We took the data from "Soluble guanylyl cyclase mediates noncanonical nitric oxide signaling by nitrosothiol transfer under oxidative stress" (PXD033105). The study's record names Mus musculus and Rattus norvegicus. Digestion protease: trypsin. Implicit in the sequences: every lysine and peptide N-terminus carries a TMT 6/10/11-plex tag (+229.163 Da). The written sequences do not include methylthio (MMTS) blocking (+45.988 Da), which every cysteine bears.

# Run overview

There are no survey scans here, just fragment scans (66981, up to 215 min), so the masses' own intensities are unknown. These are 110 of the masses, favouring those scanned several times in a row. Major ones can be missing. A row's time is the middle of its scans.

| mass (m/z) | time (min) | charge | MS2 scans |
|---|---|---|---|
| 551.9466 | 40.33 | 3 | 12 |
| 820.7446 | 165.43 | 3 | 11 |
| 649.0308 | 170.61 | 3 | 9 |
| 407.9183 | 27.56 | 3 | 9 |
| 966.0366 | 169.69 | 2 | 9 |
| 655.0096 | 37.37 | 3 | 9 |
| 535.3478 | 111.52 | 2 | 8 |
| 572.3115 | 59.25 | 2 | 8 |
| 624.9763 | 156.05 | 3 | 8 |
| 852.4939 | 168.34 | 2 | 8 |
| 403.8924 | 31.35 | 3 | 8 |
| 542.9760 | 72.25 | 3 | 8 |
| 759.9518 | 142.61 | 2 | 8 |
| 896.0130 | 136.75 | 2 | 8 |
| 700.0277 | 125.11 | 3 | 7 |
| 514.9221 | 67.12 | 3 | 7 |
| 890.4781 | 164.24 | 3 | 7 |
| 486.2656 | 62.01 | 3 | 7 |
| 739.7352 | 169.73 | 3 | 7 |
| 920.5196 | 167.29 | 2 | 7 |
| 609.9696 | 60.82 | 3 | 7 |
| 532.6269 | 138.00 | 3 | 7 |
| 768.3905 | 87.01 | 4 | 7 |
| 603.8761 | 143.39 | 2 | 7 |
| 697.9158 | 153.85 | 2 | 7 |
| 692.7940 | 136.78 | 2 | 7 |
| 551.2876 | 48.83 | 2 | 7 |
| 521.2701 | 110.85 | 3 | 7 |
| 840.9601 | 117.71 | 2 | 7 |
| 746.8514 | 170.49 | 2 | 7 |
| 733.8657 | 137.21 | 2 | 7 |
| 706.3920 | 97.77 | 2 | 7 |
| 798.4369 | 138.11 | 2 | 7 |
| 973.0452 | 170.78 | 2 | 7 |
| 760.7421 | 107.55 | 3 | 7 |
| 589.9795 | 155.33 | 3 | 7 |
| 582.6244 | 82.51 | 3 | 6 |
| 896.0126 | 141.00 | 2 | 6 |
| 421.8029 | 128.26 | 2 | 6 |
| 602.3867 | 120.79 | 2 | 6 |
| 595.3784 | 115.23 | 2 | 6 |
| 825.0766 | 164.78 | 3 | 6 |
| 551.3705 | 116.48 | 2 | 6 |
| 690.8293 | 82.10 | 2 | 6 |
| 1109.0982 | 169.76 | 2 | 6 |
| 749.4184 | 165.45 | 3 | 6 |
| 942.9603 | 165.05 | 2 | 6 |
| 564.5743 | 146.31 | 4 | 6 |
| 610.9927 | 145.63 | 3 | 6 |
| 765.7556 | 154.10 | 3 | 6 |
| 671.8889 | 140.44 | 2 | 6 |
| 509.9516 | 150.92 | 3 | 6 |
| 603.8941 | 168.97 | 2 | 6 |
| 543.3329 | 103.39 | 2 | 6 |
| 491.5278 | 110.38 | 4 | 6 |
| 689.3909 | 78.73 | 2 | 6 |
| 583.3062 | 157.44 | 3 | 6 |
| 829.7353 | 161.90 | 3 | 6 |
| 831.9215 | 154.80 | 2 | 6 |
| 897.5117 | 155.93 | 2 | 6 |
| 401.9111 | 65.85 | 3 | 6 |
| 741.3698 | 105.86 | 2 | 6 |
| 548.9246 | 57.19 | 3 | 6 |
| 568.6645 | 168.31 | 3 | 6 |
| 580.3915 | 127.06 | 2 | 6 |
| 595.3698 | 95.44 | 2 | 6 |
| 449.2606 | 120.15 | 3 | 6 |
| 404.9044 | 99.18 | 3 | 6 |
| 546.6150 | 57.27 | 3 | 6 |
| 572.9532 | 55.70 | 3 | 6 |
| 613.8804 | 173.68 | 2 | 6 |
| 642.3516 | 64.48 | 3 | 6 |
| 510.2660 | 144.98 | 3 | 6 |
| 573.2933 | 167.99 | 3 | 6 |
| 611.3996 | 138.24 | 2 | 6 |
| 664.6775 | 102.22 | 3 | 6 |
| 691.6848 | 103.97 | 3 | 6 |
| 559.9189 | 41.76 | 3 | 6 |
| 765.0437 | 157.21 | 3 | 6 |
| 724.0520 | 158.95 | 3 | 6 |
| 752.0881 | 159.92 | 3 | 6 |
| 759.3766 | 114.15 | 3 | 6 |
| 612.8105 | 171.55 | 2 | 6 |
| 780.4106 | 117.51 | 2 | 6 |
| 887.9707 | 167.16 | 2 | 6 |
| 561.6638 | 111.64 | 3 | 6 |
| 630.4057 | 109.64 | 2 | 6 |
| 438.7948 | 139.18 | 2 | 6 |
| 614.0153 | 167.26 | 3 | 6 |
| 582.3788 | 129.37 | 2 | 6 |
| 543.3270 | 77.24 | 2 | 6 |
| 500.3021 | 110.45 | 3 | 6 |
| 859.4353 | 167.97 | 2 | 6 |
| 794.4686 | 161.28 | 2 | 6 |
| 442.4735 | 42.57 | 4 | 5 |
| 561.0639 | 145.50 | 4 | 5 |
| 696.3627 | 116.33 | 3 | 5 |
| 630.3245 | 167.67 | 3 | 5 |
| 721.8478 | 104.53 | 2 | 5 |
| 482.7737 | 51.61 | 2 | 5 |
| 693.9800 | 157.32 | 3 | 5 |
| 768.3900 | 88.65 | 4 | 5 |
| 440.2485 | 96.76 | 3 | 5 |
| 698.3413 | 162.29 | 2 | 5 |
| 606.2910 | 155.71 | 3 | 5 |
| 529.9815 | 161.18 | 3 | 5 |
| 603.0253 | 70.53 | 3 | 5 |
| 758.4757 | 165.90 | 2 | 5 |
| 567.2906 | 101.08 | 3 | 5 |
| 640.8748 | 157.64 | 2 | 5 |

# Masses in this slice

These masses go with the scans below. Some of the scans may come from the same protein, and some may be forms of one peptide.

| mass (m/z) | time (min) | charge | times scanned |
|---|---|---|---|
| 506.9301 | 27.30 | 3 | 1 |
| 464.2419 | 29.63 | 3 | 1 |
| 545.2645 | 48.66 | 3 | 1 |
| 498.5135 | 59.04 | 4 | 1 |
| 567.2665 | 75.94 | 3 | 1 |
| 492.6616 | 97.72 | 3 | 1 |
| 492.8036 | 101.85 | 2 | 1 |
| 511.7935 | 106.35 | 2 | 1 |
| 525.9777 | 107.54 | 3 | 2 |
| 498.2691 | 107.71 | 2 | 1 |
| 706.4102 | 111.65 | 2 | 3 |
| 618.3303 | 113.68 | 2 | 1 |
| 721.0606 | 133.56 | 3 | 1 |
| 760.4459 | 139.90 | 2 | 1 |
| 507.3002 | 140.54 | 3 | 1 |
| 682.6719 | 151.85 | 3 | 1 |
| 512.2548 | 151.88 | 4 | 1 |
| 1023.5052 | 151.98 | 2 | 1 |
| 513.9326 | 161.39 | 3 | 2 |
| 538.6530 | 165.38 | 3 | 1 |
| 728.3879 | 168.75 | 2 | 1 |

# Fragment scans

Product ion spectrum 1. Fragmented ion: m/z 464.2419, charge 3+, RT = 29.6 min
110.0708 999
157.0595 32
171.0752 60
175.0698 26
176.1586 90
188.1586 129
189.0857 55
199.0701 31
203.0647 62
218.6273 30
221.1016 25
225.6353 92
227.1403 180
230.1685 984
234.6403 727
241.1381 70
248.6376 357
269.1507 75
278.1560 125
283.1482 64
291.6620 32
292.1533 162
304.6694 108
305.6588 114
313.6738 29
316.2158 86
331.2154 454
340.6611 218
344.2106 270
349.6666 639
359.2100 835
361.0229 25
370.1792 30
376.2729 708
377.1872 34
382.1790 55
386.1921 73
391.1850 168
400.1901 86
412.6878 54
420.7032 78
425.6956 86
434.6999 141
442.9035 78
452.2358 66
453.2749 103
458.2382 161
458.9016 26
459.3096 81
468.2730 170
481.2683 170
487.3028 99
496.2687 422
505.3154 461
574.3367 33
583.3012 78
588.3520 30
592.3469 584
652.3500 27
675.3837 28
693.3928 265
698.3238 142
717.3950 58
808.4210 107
Interpretation: EHSDTSEK
Certainty: almost certain
Close rivals: none
From: Interferon-induced GTP-binding protein Mx2 (Mx2, P18589, Rattus norvegicus)
Annotated peaks: 376.2729 is y(1), 505.3154 is y(2), 592.3469 is y(3), 693.3928 is y(4), 808.4210 is y(5), 359.2100 is b(1), 496.2687 is b(2), 248.6376 is b(2)^2, 583.3012 is b(3), 292.1533 is b(3)^2, 698.3238 is b(4), 349.6666 is b(4)^2, 400.1901 is b(5)^2, 487.3028 is y(2)-H2O, 574.3367 is y(3)-H2O, 675.3837 is y(4)-H2O, 283.1482 is b(3)-H2O^2, 340.6611 is b(4)-H2O^2, 391.1850 is b(5)-H2O^2, 434.6999 is b(6)-H2O^2, 331.2154 is a(1), 468.2730 is a(2), 458.2382 is precursor-H2O^3, 171.0752 is int(TS-H2O), 175.0698 is int(SD-CO), 189.0857 is int(TS), 203.0647 is int(SD), 110.0708 is imm H, 230.1685 is tag ion

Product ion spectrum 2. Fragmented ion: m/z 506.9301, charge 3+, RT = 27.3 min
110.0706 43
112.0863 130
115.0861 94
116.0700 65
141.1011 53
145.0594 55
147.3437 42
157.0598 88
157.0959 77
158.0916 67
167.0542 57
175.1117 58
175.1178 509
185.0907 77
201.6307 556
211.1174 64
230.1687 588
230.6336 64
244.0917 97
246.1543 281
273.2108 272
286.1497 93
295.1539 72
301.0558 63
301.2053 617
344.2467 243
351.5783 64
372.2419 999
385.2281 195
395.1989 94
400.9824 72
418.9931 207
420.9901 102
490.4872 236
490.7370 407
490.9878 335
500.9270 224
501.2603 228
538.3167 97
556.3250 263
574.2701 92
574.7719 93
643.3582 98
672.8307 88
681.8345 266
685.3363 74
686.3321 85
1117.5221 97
Interpretation: AAPSSSSGAGDARR
Certainty: almost certain
Close rivals: none
From: Lysophosphatidylcholine acyltransferase 1 (Lpcat1, Q1HAQ0, Rattus norvegicus)
Annotated peaks: 175.1178 is y(1), 201.6307 is y(3)^2, 395.1989 is y(8)^2, 574.2701 is y(12)^2, 301.2053 is b(1), 372.2419 is b(2), 556.3250 is b(4), 643.3582 is b(5), 1117.5221 is b(11), 672.8307 is b(13)^2, 158.0916 is y(1)-NH3, 385.2281 is y(3)-NH3, 685.3363 is y(7)-NH3, 538.3167 is b(4)-H2O, 273.2108 is a(1), 344.2467 is a(2), 500.9270 is precursor-H2O^3, 145.0594 is int(SG), 157.0959 is int(PS-CO), 185.0907 is int(PS), 244.0917 is int(AGD), 112.0863 is imm R-NH3, 230.1687 is tag ion, 501.2603 is precursor-H2O^3+i, 574.7719 is y(12)^2+i

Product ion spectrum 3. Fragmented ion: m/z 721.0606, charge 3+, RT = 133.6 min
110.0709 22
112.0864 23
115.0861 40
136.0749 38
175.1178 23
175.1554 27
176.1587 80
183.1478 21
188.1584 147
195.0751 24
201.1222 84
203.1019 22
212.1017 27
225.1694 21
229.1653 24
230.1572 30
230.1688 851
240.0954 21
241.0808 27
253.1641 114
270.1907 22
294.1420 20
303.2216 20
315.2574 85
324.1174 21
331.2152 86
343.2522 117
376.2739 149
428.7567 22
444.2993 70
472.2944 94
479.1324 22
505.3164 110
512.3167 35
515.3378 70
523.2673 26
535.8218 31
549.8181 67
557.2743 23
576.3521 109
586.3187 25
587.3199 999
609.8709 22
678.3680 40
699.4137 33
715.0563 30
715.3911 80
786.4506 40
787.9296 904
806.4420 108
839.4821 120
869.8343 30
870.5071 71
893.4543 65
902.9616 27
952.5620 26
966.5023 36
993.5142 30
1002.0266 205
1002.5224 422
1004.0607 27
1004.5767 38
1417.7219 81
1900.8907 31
Interpretation: LEDIRLEQETEAEK
Certainty: almost certain
Close rivals: none
From: Interferon-induced GTP-binding protein Mx2 (Mx2, P18589, Rattus norvegicus) (or a close relative)
Annotated peaks: 376.2739 is y(1), 505.3164 is y(2), 253.1641 is y(2)^2, 576.3521 is y(3), 806.4420 is y(5), 787.9296 is y(11)^2, 343.2522 is b(1), 472.2944 is b(2), 587.3199 is b(3), 428.7567 is b(5)^2, 549.8181 is b(7)^2, 678.3680 is b(9)^2, 893.4543 is b(13)^2, 523.2673 is y(7)-H2O^2, 839.4821 is b(5)-NH3, 952.5620 is b(6)-NH3, 315.2574 is a(1), 444.2993 is a(2), 715.0563 is precursor-H2O^3, 715.3911 is precursor-NH3^3, 270.1907 is int(IR), 512.3167 is int(IRLE), 112.0864 is imm R-NH3, 230.1688 is tag ion

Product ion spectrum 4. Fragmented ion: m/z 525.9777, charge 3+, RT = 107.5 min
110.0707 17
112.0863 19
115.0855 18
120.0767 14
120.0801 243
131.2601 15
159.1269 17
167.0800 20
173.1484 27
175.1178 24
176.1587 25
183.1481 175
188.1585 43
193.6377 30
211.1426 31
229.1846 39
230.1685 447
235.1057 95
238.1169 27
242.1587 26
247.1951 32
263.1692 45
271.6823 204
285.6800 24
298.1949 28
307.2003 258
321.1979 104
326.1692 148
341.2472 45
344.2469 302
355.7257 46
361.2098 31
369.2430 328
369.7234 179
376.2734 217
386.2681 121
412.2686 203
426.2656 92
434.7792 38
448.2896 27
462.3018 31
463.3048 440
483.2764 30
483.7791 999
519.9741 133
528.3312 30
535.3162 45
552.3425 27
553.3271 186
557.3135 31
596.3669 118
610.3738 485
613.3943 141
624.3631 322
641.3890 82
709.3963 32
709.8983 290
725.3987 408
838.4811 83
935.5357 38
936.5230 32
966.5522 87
Interpretation: RPSAPIDFSK
Certainty: almost certain
Close rivals: none
From: LRP chaperone MESD (Mesd, Q5U2R7, Rattus norvegicus)
Annotated peaks: 376.2734 is y(1), 463.3048 is y(2), 610.3738 is y(3), 725.3987 is y(4), 838.4811 is y(5), 935.5357 is y(6), 386.2681 is b(1), 193.6377 is b(1)^2, 285.6800 is b(3)^2, 641.3890 is b(4), 321.1979 is b(4)^2, 369.7234 is b(5)^2, 426.2656 is b(6)^2, 966.5522 is b(7), 483.7791 is b(7)^2, 557.3135 is b(8)^2, 552.3425 is b(3)-H2O, 553.3271 is b(3)-NH3, 624.3631 is b(4)-NH3, 361.2098 is b(5)-NH3^2, 613.3943 is a(4), 519.9741 is precursor-H2O^3, 183.1481 is int(PI-CO), 211.1426 is int(PI), 235.1057 is int(FS), 326.1692 is int(PID), 112.0863 is imm R-NH3, 120.0801 is imm F, 230.1685 is tag ion

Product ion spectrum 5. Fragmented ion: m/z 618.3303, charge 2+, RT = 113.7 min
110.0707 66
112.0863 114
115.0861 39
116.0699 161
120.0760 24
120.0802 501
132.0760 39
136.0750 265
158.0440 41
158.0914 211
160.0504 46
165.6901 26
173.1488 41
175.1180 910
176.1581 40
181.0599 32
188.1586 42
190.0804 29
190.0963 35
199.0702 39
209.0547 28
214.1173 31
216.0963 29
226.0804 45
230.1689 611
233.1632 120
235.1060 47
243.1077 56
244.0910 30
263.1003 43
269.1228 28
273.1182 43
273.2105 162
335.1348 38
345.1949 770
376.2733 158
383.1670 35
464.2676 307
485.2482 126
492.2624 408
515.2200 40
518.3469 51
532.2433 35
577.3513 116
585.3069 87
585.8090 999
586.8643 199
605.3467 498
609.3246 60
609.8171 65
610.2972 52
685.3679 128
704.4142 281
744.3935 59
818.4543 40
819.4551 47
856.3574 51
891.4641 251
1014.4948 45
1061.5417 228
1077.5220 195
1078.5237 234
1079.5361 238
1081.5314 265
Interpretation: DFLVNQDR
Certainty: almost certain
Close rivals: none
From: LRP chaperone MESD (Mesd, Q5U2R7, Rattus norvegicus)
Annotated peaks: 175.1180 is y(1), 532.2433 is y(4), 744.3935 is y(6), 891.4641 is y(7), 345.1949 is b(1), 492.2624 is b(2), 605.3467 is b(3), 704.4142 is b(4), 818.4543 is b(5), 1061.5417 is b(7), 158.0914 is y(1)-NH3, 273.1182 is y(2)-NH3, 515.2200 is y(4)-NH3, 464.2676 is a(2), 577.3513 is a(3), 609.3246 is precursor-H2O^2, 609.8171 is precursor-NH3^2, 214.1173 is int(VN), 216.0963 is int(QD-CO), 243.1077 is int(NQ), 244.0910 is int(QD), 112.0863 is imm R-NH3, 120.0802 is imm F, 230.1689 is tag ion

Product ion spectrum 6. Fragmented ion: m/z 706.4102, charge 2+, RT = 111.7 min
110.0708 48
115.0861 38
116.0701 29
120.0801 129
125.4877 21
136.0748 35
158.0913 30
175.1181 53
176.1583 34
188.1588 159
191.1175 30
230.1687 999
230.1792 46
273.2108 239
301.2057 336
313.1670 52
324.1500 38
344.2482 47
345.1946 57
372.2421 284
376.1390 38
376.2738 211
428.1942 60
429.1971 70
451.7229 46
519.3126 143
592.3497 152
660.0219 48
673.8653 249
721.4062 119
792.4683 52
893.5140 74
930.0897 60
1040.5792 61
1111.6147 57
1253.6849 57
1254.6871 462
Interpretation: AAFTTVSEK
Certainty: almost certain
Close rivals: none
From: Interferon-induced GTP-binding protein Mx2 (Mx2, P18589, Rattus norvegicus) (or a close relative)
Annotated peaks: 376.2738 is y(1), 592.3497 is y(3), 792.4683 is y(5), 893.5140 is y(6), 1040.5792 is y(7), 1111.6147 is y(8), 301.2057 is b(1), 372.2421 is b(2), 519.3126 is b(3), 721.4062 is b(5), 273.2108 is a(1), 344.2482 is a(2), 120.0801 is imm F, 230.1687 is tag ion

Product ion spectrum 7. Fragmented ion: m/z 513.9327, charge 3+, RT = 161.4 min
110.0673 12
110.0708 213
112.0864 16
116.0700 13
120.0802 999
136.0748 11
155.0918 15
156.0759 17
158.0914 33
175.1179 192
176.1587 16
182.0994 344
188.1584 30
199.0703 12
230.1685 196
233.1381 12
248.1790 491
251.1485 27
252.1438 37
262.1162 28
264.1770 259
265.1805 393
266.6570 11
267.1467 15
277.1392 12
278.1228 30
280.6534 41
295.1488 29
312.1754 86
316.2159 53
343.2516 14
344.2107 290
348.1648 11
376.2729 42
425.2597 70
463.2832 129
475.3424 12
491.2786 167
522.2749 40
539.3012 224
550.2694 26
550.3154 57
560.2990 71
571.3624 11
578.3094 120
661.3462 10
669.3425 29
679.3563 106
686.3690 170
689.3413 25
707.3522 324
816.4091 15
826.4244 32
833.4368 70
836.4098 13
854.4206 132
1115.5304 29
Interpretation: NFSEFFNLHR
Certainty: almost certain
Close rivals: none
From: Interferon-induced GTP-binding protein Mx2 (Mx2, P18589, Rattus norvegicus) (or a close relative)
Annotated peaks: 175.1179 is y(1), 312.1754 is y(2), 425.2597 is y(3), 539.3012 is y(4), 686.3690 is y(5), 833.4368 is y(6), 344.2107 is b(1), 491.2786 is b(2), 578.3094 is b(3), 707.3522 is b(4), 854.4206 is b(5), 1115.5304 is b(7), 158.0914 is y(1)-NH3, 295.1488 is y(2)-NH3, 522.2749 is y(4)-NH3, 669.3425 is y(5)-NH3, 816.4091 is y(6)-NH3, 560.2990 is b(3)-H2O, 689.3413 is b(4)-H2O, 836.4098 is b(5)-H2O, 316.2159 is a(1), 463.2832 is a(2), 550.3154 is a(3), 679.3563 is a(4), 826.4244 is a(5), 251.1485 is int(LH), 262.1162 is int(FN), 110.0708 is imm H, 112.0864 is imm R-NH3, 120.0802 is imm F, 230.1685 is tag ion

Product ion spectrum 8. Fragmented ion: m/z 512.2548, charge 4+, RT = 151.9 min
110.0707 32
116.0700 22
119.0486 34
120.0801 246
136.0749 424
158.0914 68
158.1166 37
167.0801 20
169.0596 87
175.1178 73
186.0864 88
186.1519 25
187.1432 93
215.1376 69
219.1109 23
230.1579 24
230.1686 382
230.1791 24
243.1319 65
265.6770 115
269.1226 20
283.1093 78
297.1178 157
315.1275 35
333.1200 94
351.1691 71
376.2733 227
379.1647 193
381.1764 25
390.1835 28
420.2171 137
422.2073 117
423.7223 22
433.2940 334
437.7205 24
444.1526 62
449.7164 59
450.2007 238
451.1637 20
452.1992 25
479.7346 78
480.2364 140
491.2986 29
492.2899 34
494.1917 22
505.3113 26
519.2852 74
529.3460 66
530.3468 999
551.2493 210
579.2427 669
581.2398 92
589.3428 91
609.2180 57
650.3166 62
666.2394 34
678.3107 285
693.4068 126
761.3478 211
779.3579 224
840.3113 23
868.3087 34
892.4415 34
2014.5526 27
Interpretation: CAEVTLEGQM[Oxidation]YPGK
Certainty: almost certain
Close rivals: none
From: LRP chaperone MESD (Mesd, Q5U2R7, Rattus norvegicus)
Annotated peaks: 376.2733 is y(1), 433.2940 is y(2), 530.3468 is y(3), 265.6770 is y(3)^2, 693.4068 is y(4), 379.1647 is b(1), 450.2007 is b(2), 579.2427 is b(3), 678.3107 is b(4), 779.3579 is b(5), 892.4415 is b(6), 761.3478 is b(5)-H2O, 351.1691 is a(1), 422.2073 is a(2), 551.2493 is a(3), 650.3166 is a(4), 158.0914 is int(GQ-CO), 186.0864 is int(GQ), 187.1432 is int(TL-CO), 215.1376 is int(TL), 243.1319 is int(LE), 297.1178 is int(EGQ-H2O), 315.1275 is int(EGQ), 333.1200 is int(GQM[Oxidation]), 136.0749 is imm Y, 230.1686 is tag ion

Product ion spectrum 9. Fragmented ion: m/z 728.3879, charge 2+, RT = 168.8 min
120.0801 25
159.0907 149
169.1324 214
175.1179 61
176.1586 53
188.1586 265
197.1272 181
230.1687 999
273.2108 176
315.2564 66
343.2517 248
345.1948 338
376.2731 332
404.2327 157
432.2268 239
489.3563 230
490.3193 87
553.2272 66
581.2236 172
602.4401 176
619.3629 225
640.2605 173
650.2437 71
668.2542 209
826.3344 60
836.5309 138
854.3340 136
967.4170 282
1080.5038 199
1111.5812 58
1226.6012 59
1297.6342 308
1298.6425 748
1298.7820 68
Interpretation: DSCSWLLK
Certainty: almost certain
Close rivals: none
From: Interferon-induced GTP-binding protein Mx2 (Mx2, P18589, Rattus norvegicus) (or a close relative)
Annotated peaks: 376.2731 is y(1), 489.3563 is y(2), 602.4401 is y(3), 1111.5812 is y(7), 345.1948 is b(1), 432.2268 is b(2), 581.2236 is b(3), 668.2542 is b(4), 854.3340 is b(5), 967.4170 is b(6), 1080.5038 is b(7), 650.2437 is b(4)-H2O, 404.2327 is a(2), 553.2272 is a(3), 640.2605 is a(4), 826.3344 is a(5), 159.0907 is imm W, 230.1687 is tag ion

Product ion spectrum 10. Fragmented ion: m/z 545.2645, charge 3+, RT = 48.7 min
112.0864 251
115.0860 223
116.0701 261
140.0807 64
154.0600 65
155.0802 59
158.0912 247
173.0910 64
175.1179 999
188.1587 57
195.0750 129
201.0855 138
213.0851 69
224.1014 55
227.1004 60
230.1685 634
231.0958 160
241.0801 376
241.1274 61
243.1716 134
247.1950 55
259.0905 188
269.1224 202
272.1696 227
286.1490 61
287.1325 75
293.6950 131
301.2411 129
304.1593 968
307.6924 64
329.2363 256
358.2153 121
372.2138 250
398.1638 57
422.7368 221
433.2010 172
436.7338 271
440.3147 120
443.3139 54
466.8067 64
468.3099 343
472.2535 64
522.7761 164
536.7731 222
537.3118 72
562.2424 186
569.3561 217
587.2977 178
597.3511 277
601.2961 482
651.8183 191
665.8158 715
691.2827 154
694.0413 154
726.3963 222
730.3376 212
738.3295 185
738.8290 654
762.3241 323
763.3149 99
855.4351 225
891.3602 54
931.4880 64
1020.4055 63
Interpretation: VREEEAEEEER
Certainty: almost certain
Close rivals: none
From: Interferon-induced GTP-binding protein Mx2 (Mx2, P18589, Rattus norvegicus) (or a close relative)
Annotated peaks: 175.1179 is y(1), 304.1593 is y(2), 433.2010 is y(3), 562.2424 is y(4), 691.2827 is y(5), 762.3241 is y(6), 891.3602 is y(7), 1020.4055 is y(8), 329.2363 is b(1), 243.1716 is b(2)^2, 307.6924 is b(3)^2, 372.2138 is b(4)^2, 436.7338 is b(5)^2, 472.2535 is b(6)^2, 536.7731 is b(7)^2, 601.2961 is b(8)^2, 665.8158 is b(9)^2, 730.3376 is b(10)^2, 158.0912 is y(1)-NH3, 286.1490 is y(2)-H2O, 287.1325 is y(2)-NH3, 468.3099 is b(2)-NH3, 597.3511 is b(3)-NH3, 726.3963 is b(4)-NH3, 855.4351 is b(5)-NH3, 301.2411 is a(1), 173.0910 is int(EA-CO), 201.0855 is int(EA), 231.0958 is int(EE-CO), 241.0801 is int(EE-H2O), 259.0905 is int(EE), 112.0864 is imm R-NH3, 230.1685 is tag ion

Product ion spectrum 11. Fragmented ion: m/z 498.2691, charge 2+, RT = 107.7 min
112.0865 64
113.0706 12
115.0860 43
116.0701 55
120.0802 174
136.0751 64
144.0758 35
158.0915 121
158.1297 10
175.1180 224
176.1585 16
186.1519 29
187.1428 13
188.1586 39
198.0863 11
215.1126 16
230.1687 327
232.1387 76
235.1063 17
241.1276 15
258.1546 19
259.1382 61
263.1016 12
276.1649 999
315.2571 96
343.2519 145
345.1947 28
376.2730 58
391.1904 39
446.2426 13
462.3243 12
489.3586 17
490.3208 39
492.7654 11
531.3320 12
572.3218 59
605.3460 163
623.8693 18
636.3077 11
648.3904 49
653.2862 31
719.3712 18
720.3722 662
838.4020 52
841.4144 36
Interpretation: no confident match

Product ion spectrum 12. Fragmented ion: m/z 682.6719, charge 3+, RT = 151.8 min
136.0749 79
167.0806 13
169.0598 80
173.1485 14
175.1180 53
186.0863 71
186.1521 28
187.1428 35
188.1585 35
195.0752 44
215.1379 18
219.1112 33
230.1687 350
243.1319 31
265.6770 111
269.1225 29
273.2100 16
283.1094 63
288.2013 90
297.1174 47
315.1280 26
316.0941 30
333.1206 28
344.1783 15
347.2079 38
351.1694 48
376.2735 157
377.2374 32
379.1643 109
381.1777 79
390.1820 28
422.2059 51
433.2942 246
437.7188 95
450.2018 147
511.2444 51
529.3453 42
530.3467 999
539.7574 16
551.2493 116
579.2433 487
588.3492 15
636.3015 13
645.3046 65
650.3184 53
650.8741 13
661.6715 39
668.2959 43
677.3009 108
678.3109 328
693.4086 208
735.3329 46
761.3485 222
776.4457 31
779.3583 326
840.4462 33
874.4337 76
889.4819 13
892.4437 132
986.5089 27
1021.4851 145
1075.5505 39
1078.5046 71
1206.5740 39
The same neutral mass as scan 8, in a different charge state and at about the same time. Recurring here: scan 8's b(4), b(5), b(6), y(1), y(2), y(3), y(3)^2 and y(4).
Interpretation: CAEVTLEGQM[Oxidation]YPGK
Certainty: almost certain
Close rivals: none
From: LRP chaperone MESD (Mesd, Q5U2R7, Rattus norvegicus)
Annotated peaks: 376.2735 is y(1), 433.2942 is y(2), 530.3467 is y(3), 265.6770 is y(3)^2, 693.4086 is y(4), 347.2079 is y(4)^2, 840.4462 is y(5), 379.1643 is b(1), 450.2018 is b(2), 579.2433 is b(3), 678.3109 is b(4), 779.3583 is b(5), 892.4437 is b(6), 1021.4851 is b(7), 1078.5046 is b(8), 776.4457 is y(5)-CH4SO, 761.3485 is b(5)-H2O, 874.4337 is b(6)-H2O, 351.1694 is a(1), 422.2059 is a(2), 551.2493 is a(3), 650.3184 is a(4), 186.0863 is int(GQ), 187.1428 is int(TL-CO), 215.1379 is int(TL), 243.1319 is int(LE), 297.1174 is int(EGQ-H2O), 315.1280 is int(EGQ), 333.1206 is int(GQM[Oxidation]), 344.1783 is int(TLE), 136.0749 is imm Y, 230.1687 is tag ion

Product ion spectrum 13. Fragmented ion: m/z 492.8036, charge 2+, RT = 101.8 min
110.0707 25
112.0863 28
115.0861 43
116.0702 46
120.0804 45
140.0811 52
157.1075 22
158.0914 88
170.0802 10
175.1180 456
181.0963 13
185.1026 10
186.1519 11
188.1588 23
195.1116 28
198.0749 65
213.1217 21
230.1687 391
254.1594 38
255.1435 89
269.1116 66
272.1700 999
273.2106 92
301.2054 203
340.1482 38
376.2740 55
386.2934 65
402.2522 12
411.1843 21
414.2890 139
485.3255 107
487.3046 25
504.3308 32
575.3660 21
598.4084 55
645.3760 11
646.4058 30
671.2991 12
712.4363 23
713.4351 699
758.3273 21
Interpretation: AIALDPR
Certainty: almost certain
Close rivals: none
From: Prolow-density lipoprotein receptor-related protein 1 (Lrp1, G3V928, Rattus norvegicus) (or a close relative)
Annotated peaks: 175.1180 is y(1), 272.1700 is y(2), 301.2054 is b(1), 414.2890 is b(2), 485.3255 is b(3), 598.4084 is b(4), 713.4351 is b(5), 157.1075 is y(1)-H2O, 158.0914 is y(1)-NH3, 254.1594 is y(2)-H2O, 255.1435 is y(2)-NH3, 273.2106 is a(1), 386.2934 is a(2), 112.0863 is imm R-NH3, 230.1687 is tag ion

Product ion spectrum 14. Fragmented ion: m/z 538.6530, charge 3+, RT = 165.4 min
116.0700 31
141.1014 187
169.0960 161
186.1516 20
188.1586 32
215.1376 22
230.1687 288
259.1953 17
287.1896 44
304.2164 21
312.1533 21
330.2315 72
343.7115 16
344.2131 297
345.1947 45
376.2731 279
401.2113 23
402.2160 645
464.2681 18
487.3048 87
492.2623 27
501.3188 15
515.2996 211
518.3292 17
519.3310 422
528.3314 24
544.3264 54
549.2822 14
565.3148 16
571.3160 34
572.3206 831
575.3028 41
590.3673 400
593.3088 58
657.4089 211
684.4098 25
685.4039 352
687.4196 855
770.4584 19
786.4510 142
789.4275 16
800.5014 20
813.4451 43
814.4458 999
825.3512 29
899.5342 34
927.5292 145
Interpretation: GSLNVNLNSVVLR
Certainty: highly likely
Close rivals: none
From: Dual specificity protein phosphatase 5 (Dusp5, O54838, Rattus norvegicus)
Annotated peaks: 687.4196 is y(6), 344.2131 is y(6)^2, 800.5014 is y(7), 287.1896 is b(1), 487.3048 is b(3), 814.4458 is b(6), 927.5292 is b(7), 259.1953 is a(1), 230.1687 is tag ion

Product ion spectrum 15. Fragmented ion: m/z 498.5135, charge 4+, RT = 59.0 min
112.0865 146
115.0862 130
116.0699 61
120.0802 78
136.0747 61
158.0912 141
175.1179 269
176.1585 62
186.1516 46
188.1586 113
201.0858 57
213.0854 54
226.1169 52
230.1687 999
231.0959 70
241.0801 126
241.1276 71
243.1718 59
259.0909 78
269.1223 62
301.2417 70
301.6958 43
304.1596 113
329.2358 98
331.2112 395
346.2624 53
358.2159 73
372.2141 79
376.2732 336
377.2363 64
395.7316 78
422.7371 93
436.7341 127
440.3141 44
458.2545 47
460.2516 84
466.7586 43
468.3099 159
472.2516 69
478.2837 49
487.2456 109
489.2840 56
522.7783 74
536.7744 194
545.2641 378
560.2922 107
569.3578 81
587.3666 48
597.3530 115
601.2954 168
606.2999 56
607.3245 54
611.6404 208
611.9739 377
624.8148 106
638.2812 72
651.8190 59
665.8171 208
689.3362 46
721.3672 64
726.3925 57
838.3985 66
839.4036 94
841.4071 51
Relative to scan 10, this peptide measures about 357.25 Da heavier. The peaks in common include that scan's b(1), b(2)^2, b(4)^2, b(5)^2, b(6)^2, b(7)^2, b(8)^2 and b(9)^2.
Interpretation: VREEEAEEEERK
Certainty: almost certain
Close rivals: none
From: Interferon-induced GTP-binding protein Mx2 (Mx2, P18589, Rattus norvegicus) (or a close relative)
Annotated peaks: 376.2732 is y(1), 331.2112 is y(3)^2, 395.7316 is y(4)^2, 460.2516 is y(5)^2, 560.2922 is y(7)^2, 624.8148 is y(8)^2, 689.3362 is y(9)^2, 329.2358 is b(1), 243.1718 is b(2)^2, 372.2141 is b(4)^2, 436.7341 is b(5)^2, 472.2516 is b(6)^2, 536.7744 is b(7)^2, 601.2954 is b(8)^2, 665.8171 is b(9)^2, 468.3099 is b(2)-NH3, 597.3530 is b(3)-NH3, 726.3925 is b(4)-NH3, 301.2417 is a(1), 112.0865 is imm R-NH3, 230.1687 is tag ion

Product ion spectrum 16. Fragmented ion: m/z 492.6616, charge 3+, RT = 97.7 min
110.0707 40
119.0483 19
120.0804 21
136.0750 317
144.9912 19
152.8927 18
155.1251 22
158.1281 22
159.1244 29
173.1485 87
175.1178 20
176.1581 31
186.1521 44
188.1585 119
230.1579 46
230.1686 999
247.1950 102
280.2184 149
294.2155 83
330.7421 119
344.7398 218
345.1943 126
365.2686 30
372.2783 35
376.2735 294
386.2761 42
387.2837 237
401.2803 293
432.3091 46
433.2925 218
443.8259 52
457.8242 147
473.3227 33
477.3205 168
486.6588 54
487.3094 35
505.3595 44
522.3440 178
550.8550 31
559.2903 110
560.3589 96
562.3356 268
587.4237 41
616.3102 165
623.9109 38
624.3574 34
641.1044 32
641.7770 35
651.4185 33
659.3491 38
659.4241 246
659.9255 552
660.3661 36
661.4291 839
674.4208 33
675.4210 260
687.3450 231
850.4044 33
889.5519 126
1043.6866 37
Interpretation: KTLIEGK
Certainty: almost certain
Close rivals: none
From: Prolow-density lipoprotein receptor-related protein 1 (Lrp1, G3V928, Rattus norvegicus)
Annotated peaks: 376.2735 is y(1), 433.2925 is y(2), 562.3356 is y(3), 675.4210 is y(4), 889.5519 is y(6), 587.4237 is b(1), 294.2155 is b(1)^2, 344.7398 is b(2)^2, 401.2803 is b(3)^2, 457.8242 is b(4)^2, 1043.6866 is b(5), 522.3440 is b(5)^2, 550.8550 is b(6)^2, 486.6588 is precursor-H2O^3, 230.1686 is tag ion

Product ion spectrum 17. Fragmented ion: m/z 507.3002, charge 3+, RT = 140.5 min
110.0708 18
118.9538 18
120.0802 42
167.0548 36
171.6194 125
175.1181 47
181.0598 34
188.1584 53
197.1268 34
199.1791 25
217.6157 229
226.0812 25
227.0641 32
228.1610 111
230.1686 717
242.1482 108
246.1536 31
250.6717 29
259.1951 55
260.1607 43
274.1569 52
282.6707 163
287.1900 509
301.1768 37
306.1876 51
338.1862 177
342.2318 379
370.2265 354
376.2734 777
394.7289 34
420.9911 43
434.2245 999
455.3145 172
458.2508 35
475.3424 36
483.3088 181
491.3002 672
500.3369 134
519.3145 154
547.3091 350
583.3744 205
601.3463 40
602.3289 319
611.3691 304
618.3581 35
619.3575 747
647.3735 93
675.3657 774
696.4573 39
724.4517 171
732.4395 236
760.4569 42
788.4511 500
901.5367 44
Interpretation: GM[Oxidation]LQLLQDK
Certainty: almost certain
Close rivals: none
From: Interferon-induced GTP-binding protein Mx2 (Mx2, P18589, Rattus norvegicus) (or a close relative)
Annotated peaks: 376.2734 is y(1), 491.3002 is y(2), 246.1536 is y(2)^2, 619.3575 is y(3), 732.4395 is y(4), 287.1900 is b(1), 434.2245 is b(2), 547.3091 is b(3), 675.3657 is b(4), 788.4511 is b(5), 901.5367 is b(6), 601.3463 is y(3)-H2O, 602.3289 is y(3)-NH3, 301.1768 is y(3)-H2O^2, 370.2265 is b(2)-CH4SO, 483.3088 is b(3)-CH4SO, 611.3691 is b(4)-CH4SO, 724.4517 is b(5)-CH4SO, 259.1951 is a(1), 519.3145 is a(3), 647.3735 is a(4), 760.4569 is a(5), 242.1482 is int(LQ), 230.1686 is tag ion

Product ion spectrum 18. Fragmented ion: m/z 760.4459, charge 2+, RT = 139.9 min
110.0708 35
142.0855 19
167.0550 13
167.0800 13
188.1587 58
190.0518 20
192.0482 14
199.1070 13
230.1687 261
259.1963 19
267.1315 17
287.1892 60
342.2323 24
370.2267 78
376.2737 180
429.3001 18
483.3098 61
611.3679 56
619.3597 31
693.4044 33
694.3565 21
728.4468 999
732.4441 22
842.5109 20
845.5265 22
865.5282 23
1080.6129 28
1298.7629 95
Same neutral mass as scan 17, at another charge. Recurring here: that scan's b(1), y(1), y(3) and y(4).
Interpretation: GM[Oxidation]LQLLQDK
Certainty: highly likely
Close rivals: none
From: Interferon-induced GTP-binding protein Mx2 (Mx2, P18589, Rattus norvegicus) (or a close relative)
Annotated peaks: 376.2737 is y(1), 619.3597 is y(3), 732.4441 is y(4), 845.5265 is y(5), 287.1892 is b(1), 370.2267 is b(2)-CH4SO, 483.3098 is b(3)-CH4SO, 611.3679 is b(4)-CH4SO, 259.1963 is a(1), 728.4468 is precursor-CH4SO^2, 230.1687 is tag ion

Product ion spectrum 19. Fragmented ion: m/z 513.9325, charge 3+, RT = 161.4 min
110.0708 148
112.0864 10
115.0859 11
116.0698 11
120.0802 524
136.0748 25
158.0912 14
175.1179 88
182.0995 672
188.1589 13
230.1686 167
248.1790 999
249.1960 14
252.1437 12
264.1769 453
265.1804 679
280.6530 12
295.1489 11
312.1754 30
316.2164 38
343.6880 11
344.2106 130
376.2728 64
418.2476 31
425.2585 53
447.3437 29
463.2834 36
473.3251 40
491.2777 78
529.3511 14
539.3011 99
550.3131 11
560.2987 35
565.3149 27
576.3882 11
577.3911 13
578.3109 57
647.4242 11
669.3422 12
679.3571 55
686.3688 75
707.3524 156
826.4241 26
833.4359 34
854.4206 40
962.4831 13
Same precursor as scan 7 and at about the same time. The peaks in common include that scan's b(4), b(5), y(1), y(2), y(3), y(4), y(5) and y(6).
Interpretation: NFSEFFNLHR
Certainty: almost certain
Close rivals: none
From: Interferon-induced GTP-binding protein Mx2 (Mx2, P18589, Rattus norvegicus) (or a close relative)
Annotated peaks: 175.1179 is y(1), 312.1754 is y(2), 425.2585 is y(3), 539.3011 is y(4), 686.3688 is y(5), 343.6880 is y(5)^2, 833.4359 is y(6), 962.4831 is y(7), 344.2106 is b(1), 491.2777 is b(2), 578.3109 is b(3), 707.3524 is b(4), 854.4206 is b(5), 158.0912 is y(1)-NH3, 295.1489 is y(2)-NH3, 669.3422 is y(5)-NH3, 560.2987 is b(3)-H2O, 316.2164 is a(1), 463.2834 is a(2), 550.3131 is a(3), 679.3571 is a(4), 826.4241 is a(5), 110.0708 is imm H, 112.0864 is imm R-NH3, 120.0802 is imm F, 230.1686 is tag ion

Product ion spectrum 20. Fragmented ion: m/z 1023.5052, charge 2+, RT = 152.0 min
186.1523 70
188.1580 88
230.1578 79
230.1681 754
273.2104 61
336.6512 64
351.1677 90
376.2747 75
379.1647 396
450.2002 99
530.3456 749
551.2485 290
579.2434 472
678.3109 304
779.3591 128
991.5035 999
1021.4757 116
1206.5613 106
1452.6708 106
Same neutral mass as scan 12, at another charge and at about the same time. The peaks in common include scan 12's b(1), b(2), b(3), b(4), b(5), b(7), y(1) and y(3).
Interpretation: CAEVTLEGQM[Oxidation]YPGK
Certainty: almost certain
Close rivals: none
From: LRP chaperone MESD (Mesd, Q5U2R7, Rattus norvegicus)
Annotated peaks: 376.2747 is y(1), 530.3456 is y(3), 379.1647 is b(1), 450.2002 is b(2), 579.2434 is b(3), 678.3109 is b(4), 779.3591 is b(5), 1021.4757 is b(7), 1206.5613 is b(9), 351.1677 is a(1), 551.2485 is a(3), 991.5035 is precursor-CH4SO^2, 230.1681 is tag ion

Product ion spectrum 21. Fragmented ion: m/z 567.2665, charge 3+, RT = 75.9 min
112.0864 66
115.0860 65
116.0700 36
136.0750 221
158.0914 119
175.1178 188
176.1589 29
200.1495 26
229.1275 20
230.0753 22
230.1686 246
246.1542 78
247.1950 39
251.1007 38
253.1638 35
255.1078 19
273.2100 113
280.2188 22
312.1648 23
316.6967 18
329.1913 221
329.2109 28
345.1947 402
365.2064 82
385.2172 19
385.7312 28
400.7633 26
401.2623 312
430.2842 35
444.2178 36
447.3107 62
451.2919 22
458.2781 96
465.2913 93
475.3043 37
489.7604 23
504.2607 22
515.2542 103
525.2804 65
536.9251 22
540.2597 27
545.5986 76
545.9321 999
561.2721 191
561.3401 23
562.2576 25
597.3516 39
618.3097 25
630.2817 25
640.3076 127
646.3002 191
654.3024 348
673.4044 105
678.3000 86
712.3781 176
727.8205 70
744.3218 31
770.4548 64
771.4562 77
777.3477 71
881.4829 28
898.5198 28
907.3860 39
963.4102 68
Interpretation: DIRDYNDADM[Oxidation]AR
Certainty: almost certain
Close rivals: none
From: LRP chaperone MESD (Mesd, Q5U2R7, Rattus norvegicus)
Annotated peaks: 175.1178 is y(1), 246.1542 is y(2), 678.3000 is y(11)^2, 345.1947 is b(1), 458.2781 is b(2), 365.2064 is b(4)^2, 561.2721 is b(7)^2, 654.3024 is b(9)^2, 727.8205 is b(10)^2, 158.0914 is y(1)-NH3, 229.1275 is y(2)-NH3, 329.1913 is y(3)-CH4SO, 444.2178 is y(4)-CH4SO, 515.2542 is y(5)-CH4SO, 630.2817 is y(6)-CH4SO, 744.3218 is y(7)-CH4SO, 907.3860 is y(8)-CH4SO, 646.3002 is y(11)-CH4SO^2, 597.3516 is b(3)-NH3, 712.3781 is b(4)-NH3, 430.2842 is a(2), 545.9321 is precursor-CH4SO^3, 385.2172 is int(IRD), 112.0864 is imm R-NH3, 136.0750 is imm Y, 230.1686 is tag ion

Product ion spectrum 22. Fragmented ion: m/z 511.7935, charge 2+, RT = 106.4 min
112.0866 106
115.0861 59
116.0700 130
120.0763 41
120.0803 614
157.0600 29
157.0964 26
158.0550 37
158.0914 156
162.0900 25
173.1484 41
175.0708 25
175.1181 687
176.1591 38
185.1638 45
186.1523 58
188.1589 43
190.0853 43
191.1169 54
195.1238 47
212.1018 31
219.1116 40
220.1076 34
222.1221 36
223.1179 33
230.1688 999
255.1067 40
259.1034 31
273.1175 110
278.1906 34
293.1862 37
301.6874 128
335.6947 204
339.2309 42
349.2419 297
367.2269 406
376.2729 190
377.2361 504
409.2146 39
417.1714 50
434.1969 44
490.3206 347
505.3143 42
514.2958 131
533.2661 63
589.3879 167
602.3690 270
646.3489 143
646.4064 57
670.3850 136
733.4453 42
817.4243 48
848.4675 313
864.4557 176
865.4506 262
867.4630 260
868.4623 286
Interpretation: FIVGSDR
Certainty: almost certain
Close rivals: none
From: LRP chaperone MESD (Mesd, Q5U2R7, Rattus norvegicus) (or a close relative)
Annotated peaks: 175.1181 is y(1), 434.1969 is y(4), 533.2661 is y(5), 646.3489 is y(6), 377.2361 is b(1), 490.3206 is b(2), 589.3879 is b(3), 646.4064 is b(4), 733.4453 is b(5), 848.4675 is b(6), 158.0914 is y(1)-NH3, 273.1175 is y(2)-NH3, 417.1714 is y(4)-NH3, 349.2419 is a(1), 157.0964 is int(VG), 112.0866 is imm R-NH3, 120.0803 is imm F, 230.1688 is tag ion

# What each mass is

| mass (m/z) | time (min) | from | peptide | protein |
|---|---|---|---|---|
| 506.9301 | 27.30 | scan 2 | AAPSSSSGAGDARR | Lpcat1 |
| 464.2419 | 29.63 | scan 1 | EHSDTSEK | Mx2 |
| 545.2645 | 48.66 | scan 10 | VREEEAEEEER | Mx2 (or a close relative) |
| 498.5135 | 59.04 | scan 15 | VREEEAEEEERK | Mx2 (or a close relative) |
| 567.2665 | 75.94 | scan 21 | DIRDYNDADM[Oxidation]AR | Mesd |
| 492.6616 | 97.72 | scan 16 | KTLIEGK | Lrp1 |
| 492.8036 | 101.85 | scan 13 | AIALDPR | Lrp1 (or a close relative) |
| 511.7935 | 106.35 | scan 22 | FIVGSDR | Mesd (or a close relative) |
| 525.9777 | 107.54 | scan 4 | RPSAPIDFSK | Mesd |
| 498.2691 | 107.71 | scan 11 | not assigned | - |
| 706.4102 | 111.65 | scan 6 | AAFTTVSEK | Mx2 (or a close relative) |
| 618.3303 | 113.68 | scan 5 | DFLVNQDR | Mesd |
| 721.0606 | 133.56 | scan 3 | LEDIRLEQETEAEK | Mx2 (or a close relative) |
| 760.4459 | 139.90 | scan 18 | GM[Oxidation]LQLLQDK | Mx2 (or a close relative) |
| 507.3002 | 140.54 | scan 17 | GM[Oxidation]LQLLQDK | Mx2 (or a close relative) |
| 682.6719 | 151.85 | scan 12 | CAEVTLEGQM[Oxidation]YPGK | Mesd |
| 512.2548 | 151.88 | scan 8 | CAEVTLEGQM[Oxidation]YPGK | Mesd |
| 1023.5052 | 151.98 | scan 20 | CAEVTLEGQM[Oxidation]YPGK | Mesd |
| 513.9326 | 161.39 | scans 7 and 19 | NFSEFFNLHR | Mx2 (or a close relative) |
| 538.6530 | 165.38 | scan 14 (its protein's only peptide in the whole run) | GSLNVNLNSVVLR | Dusp5 (rests on one peptide) |
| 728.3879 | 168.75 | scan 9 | DSCSWLLK | Mx2 (or a close relative) |

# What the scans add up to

- Scans 1, 3, 6, 7, 9, 10, 15, 17, 18 and 19: 8 peptides of Interferon-induced GTP-binding protein Mx2 (Mx2, P18589, Rattus norvegicus). These scans cover residues 480-498, 504-517, 543-554 and 612-636 of its 659 residues. 7 of the peptides could also come from a close relative.
- Scans 4, 5, 8, 12, 20, 21 and 22: 5 peptides of LRP chaperone MESD (Mesd, Q5U2R7, Rattus norvegicus). These scans cover residues 45-56, 77-86, 141-147 and 163-184 of its 224 residues. 1 of the peptides could also come from a close relative.
- Scans 13 and 16: 2 peptides of Prolow-density lipoprotein receptor-related protein 1 (Lrp1, G3V928, Rattus norvegicus). These scans cover residues 641-647 and 1392-1398 of its 4545 residues. 1 of the peptides could also come from a close relative.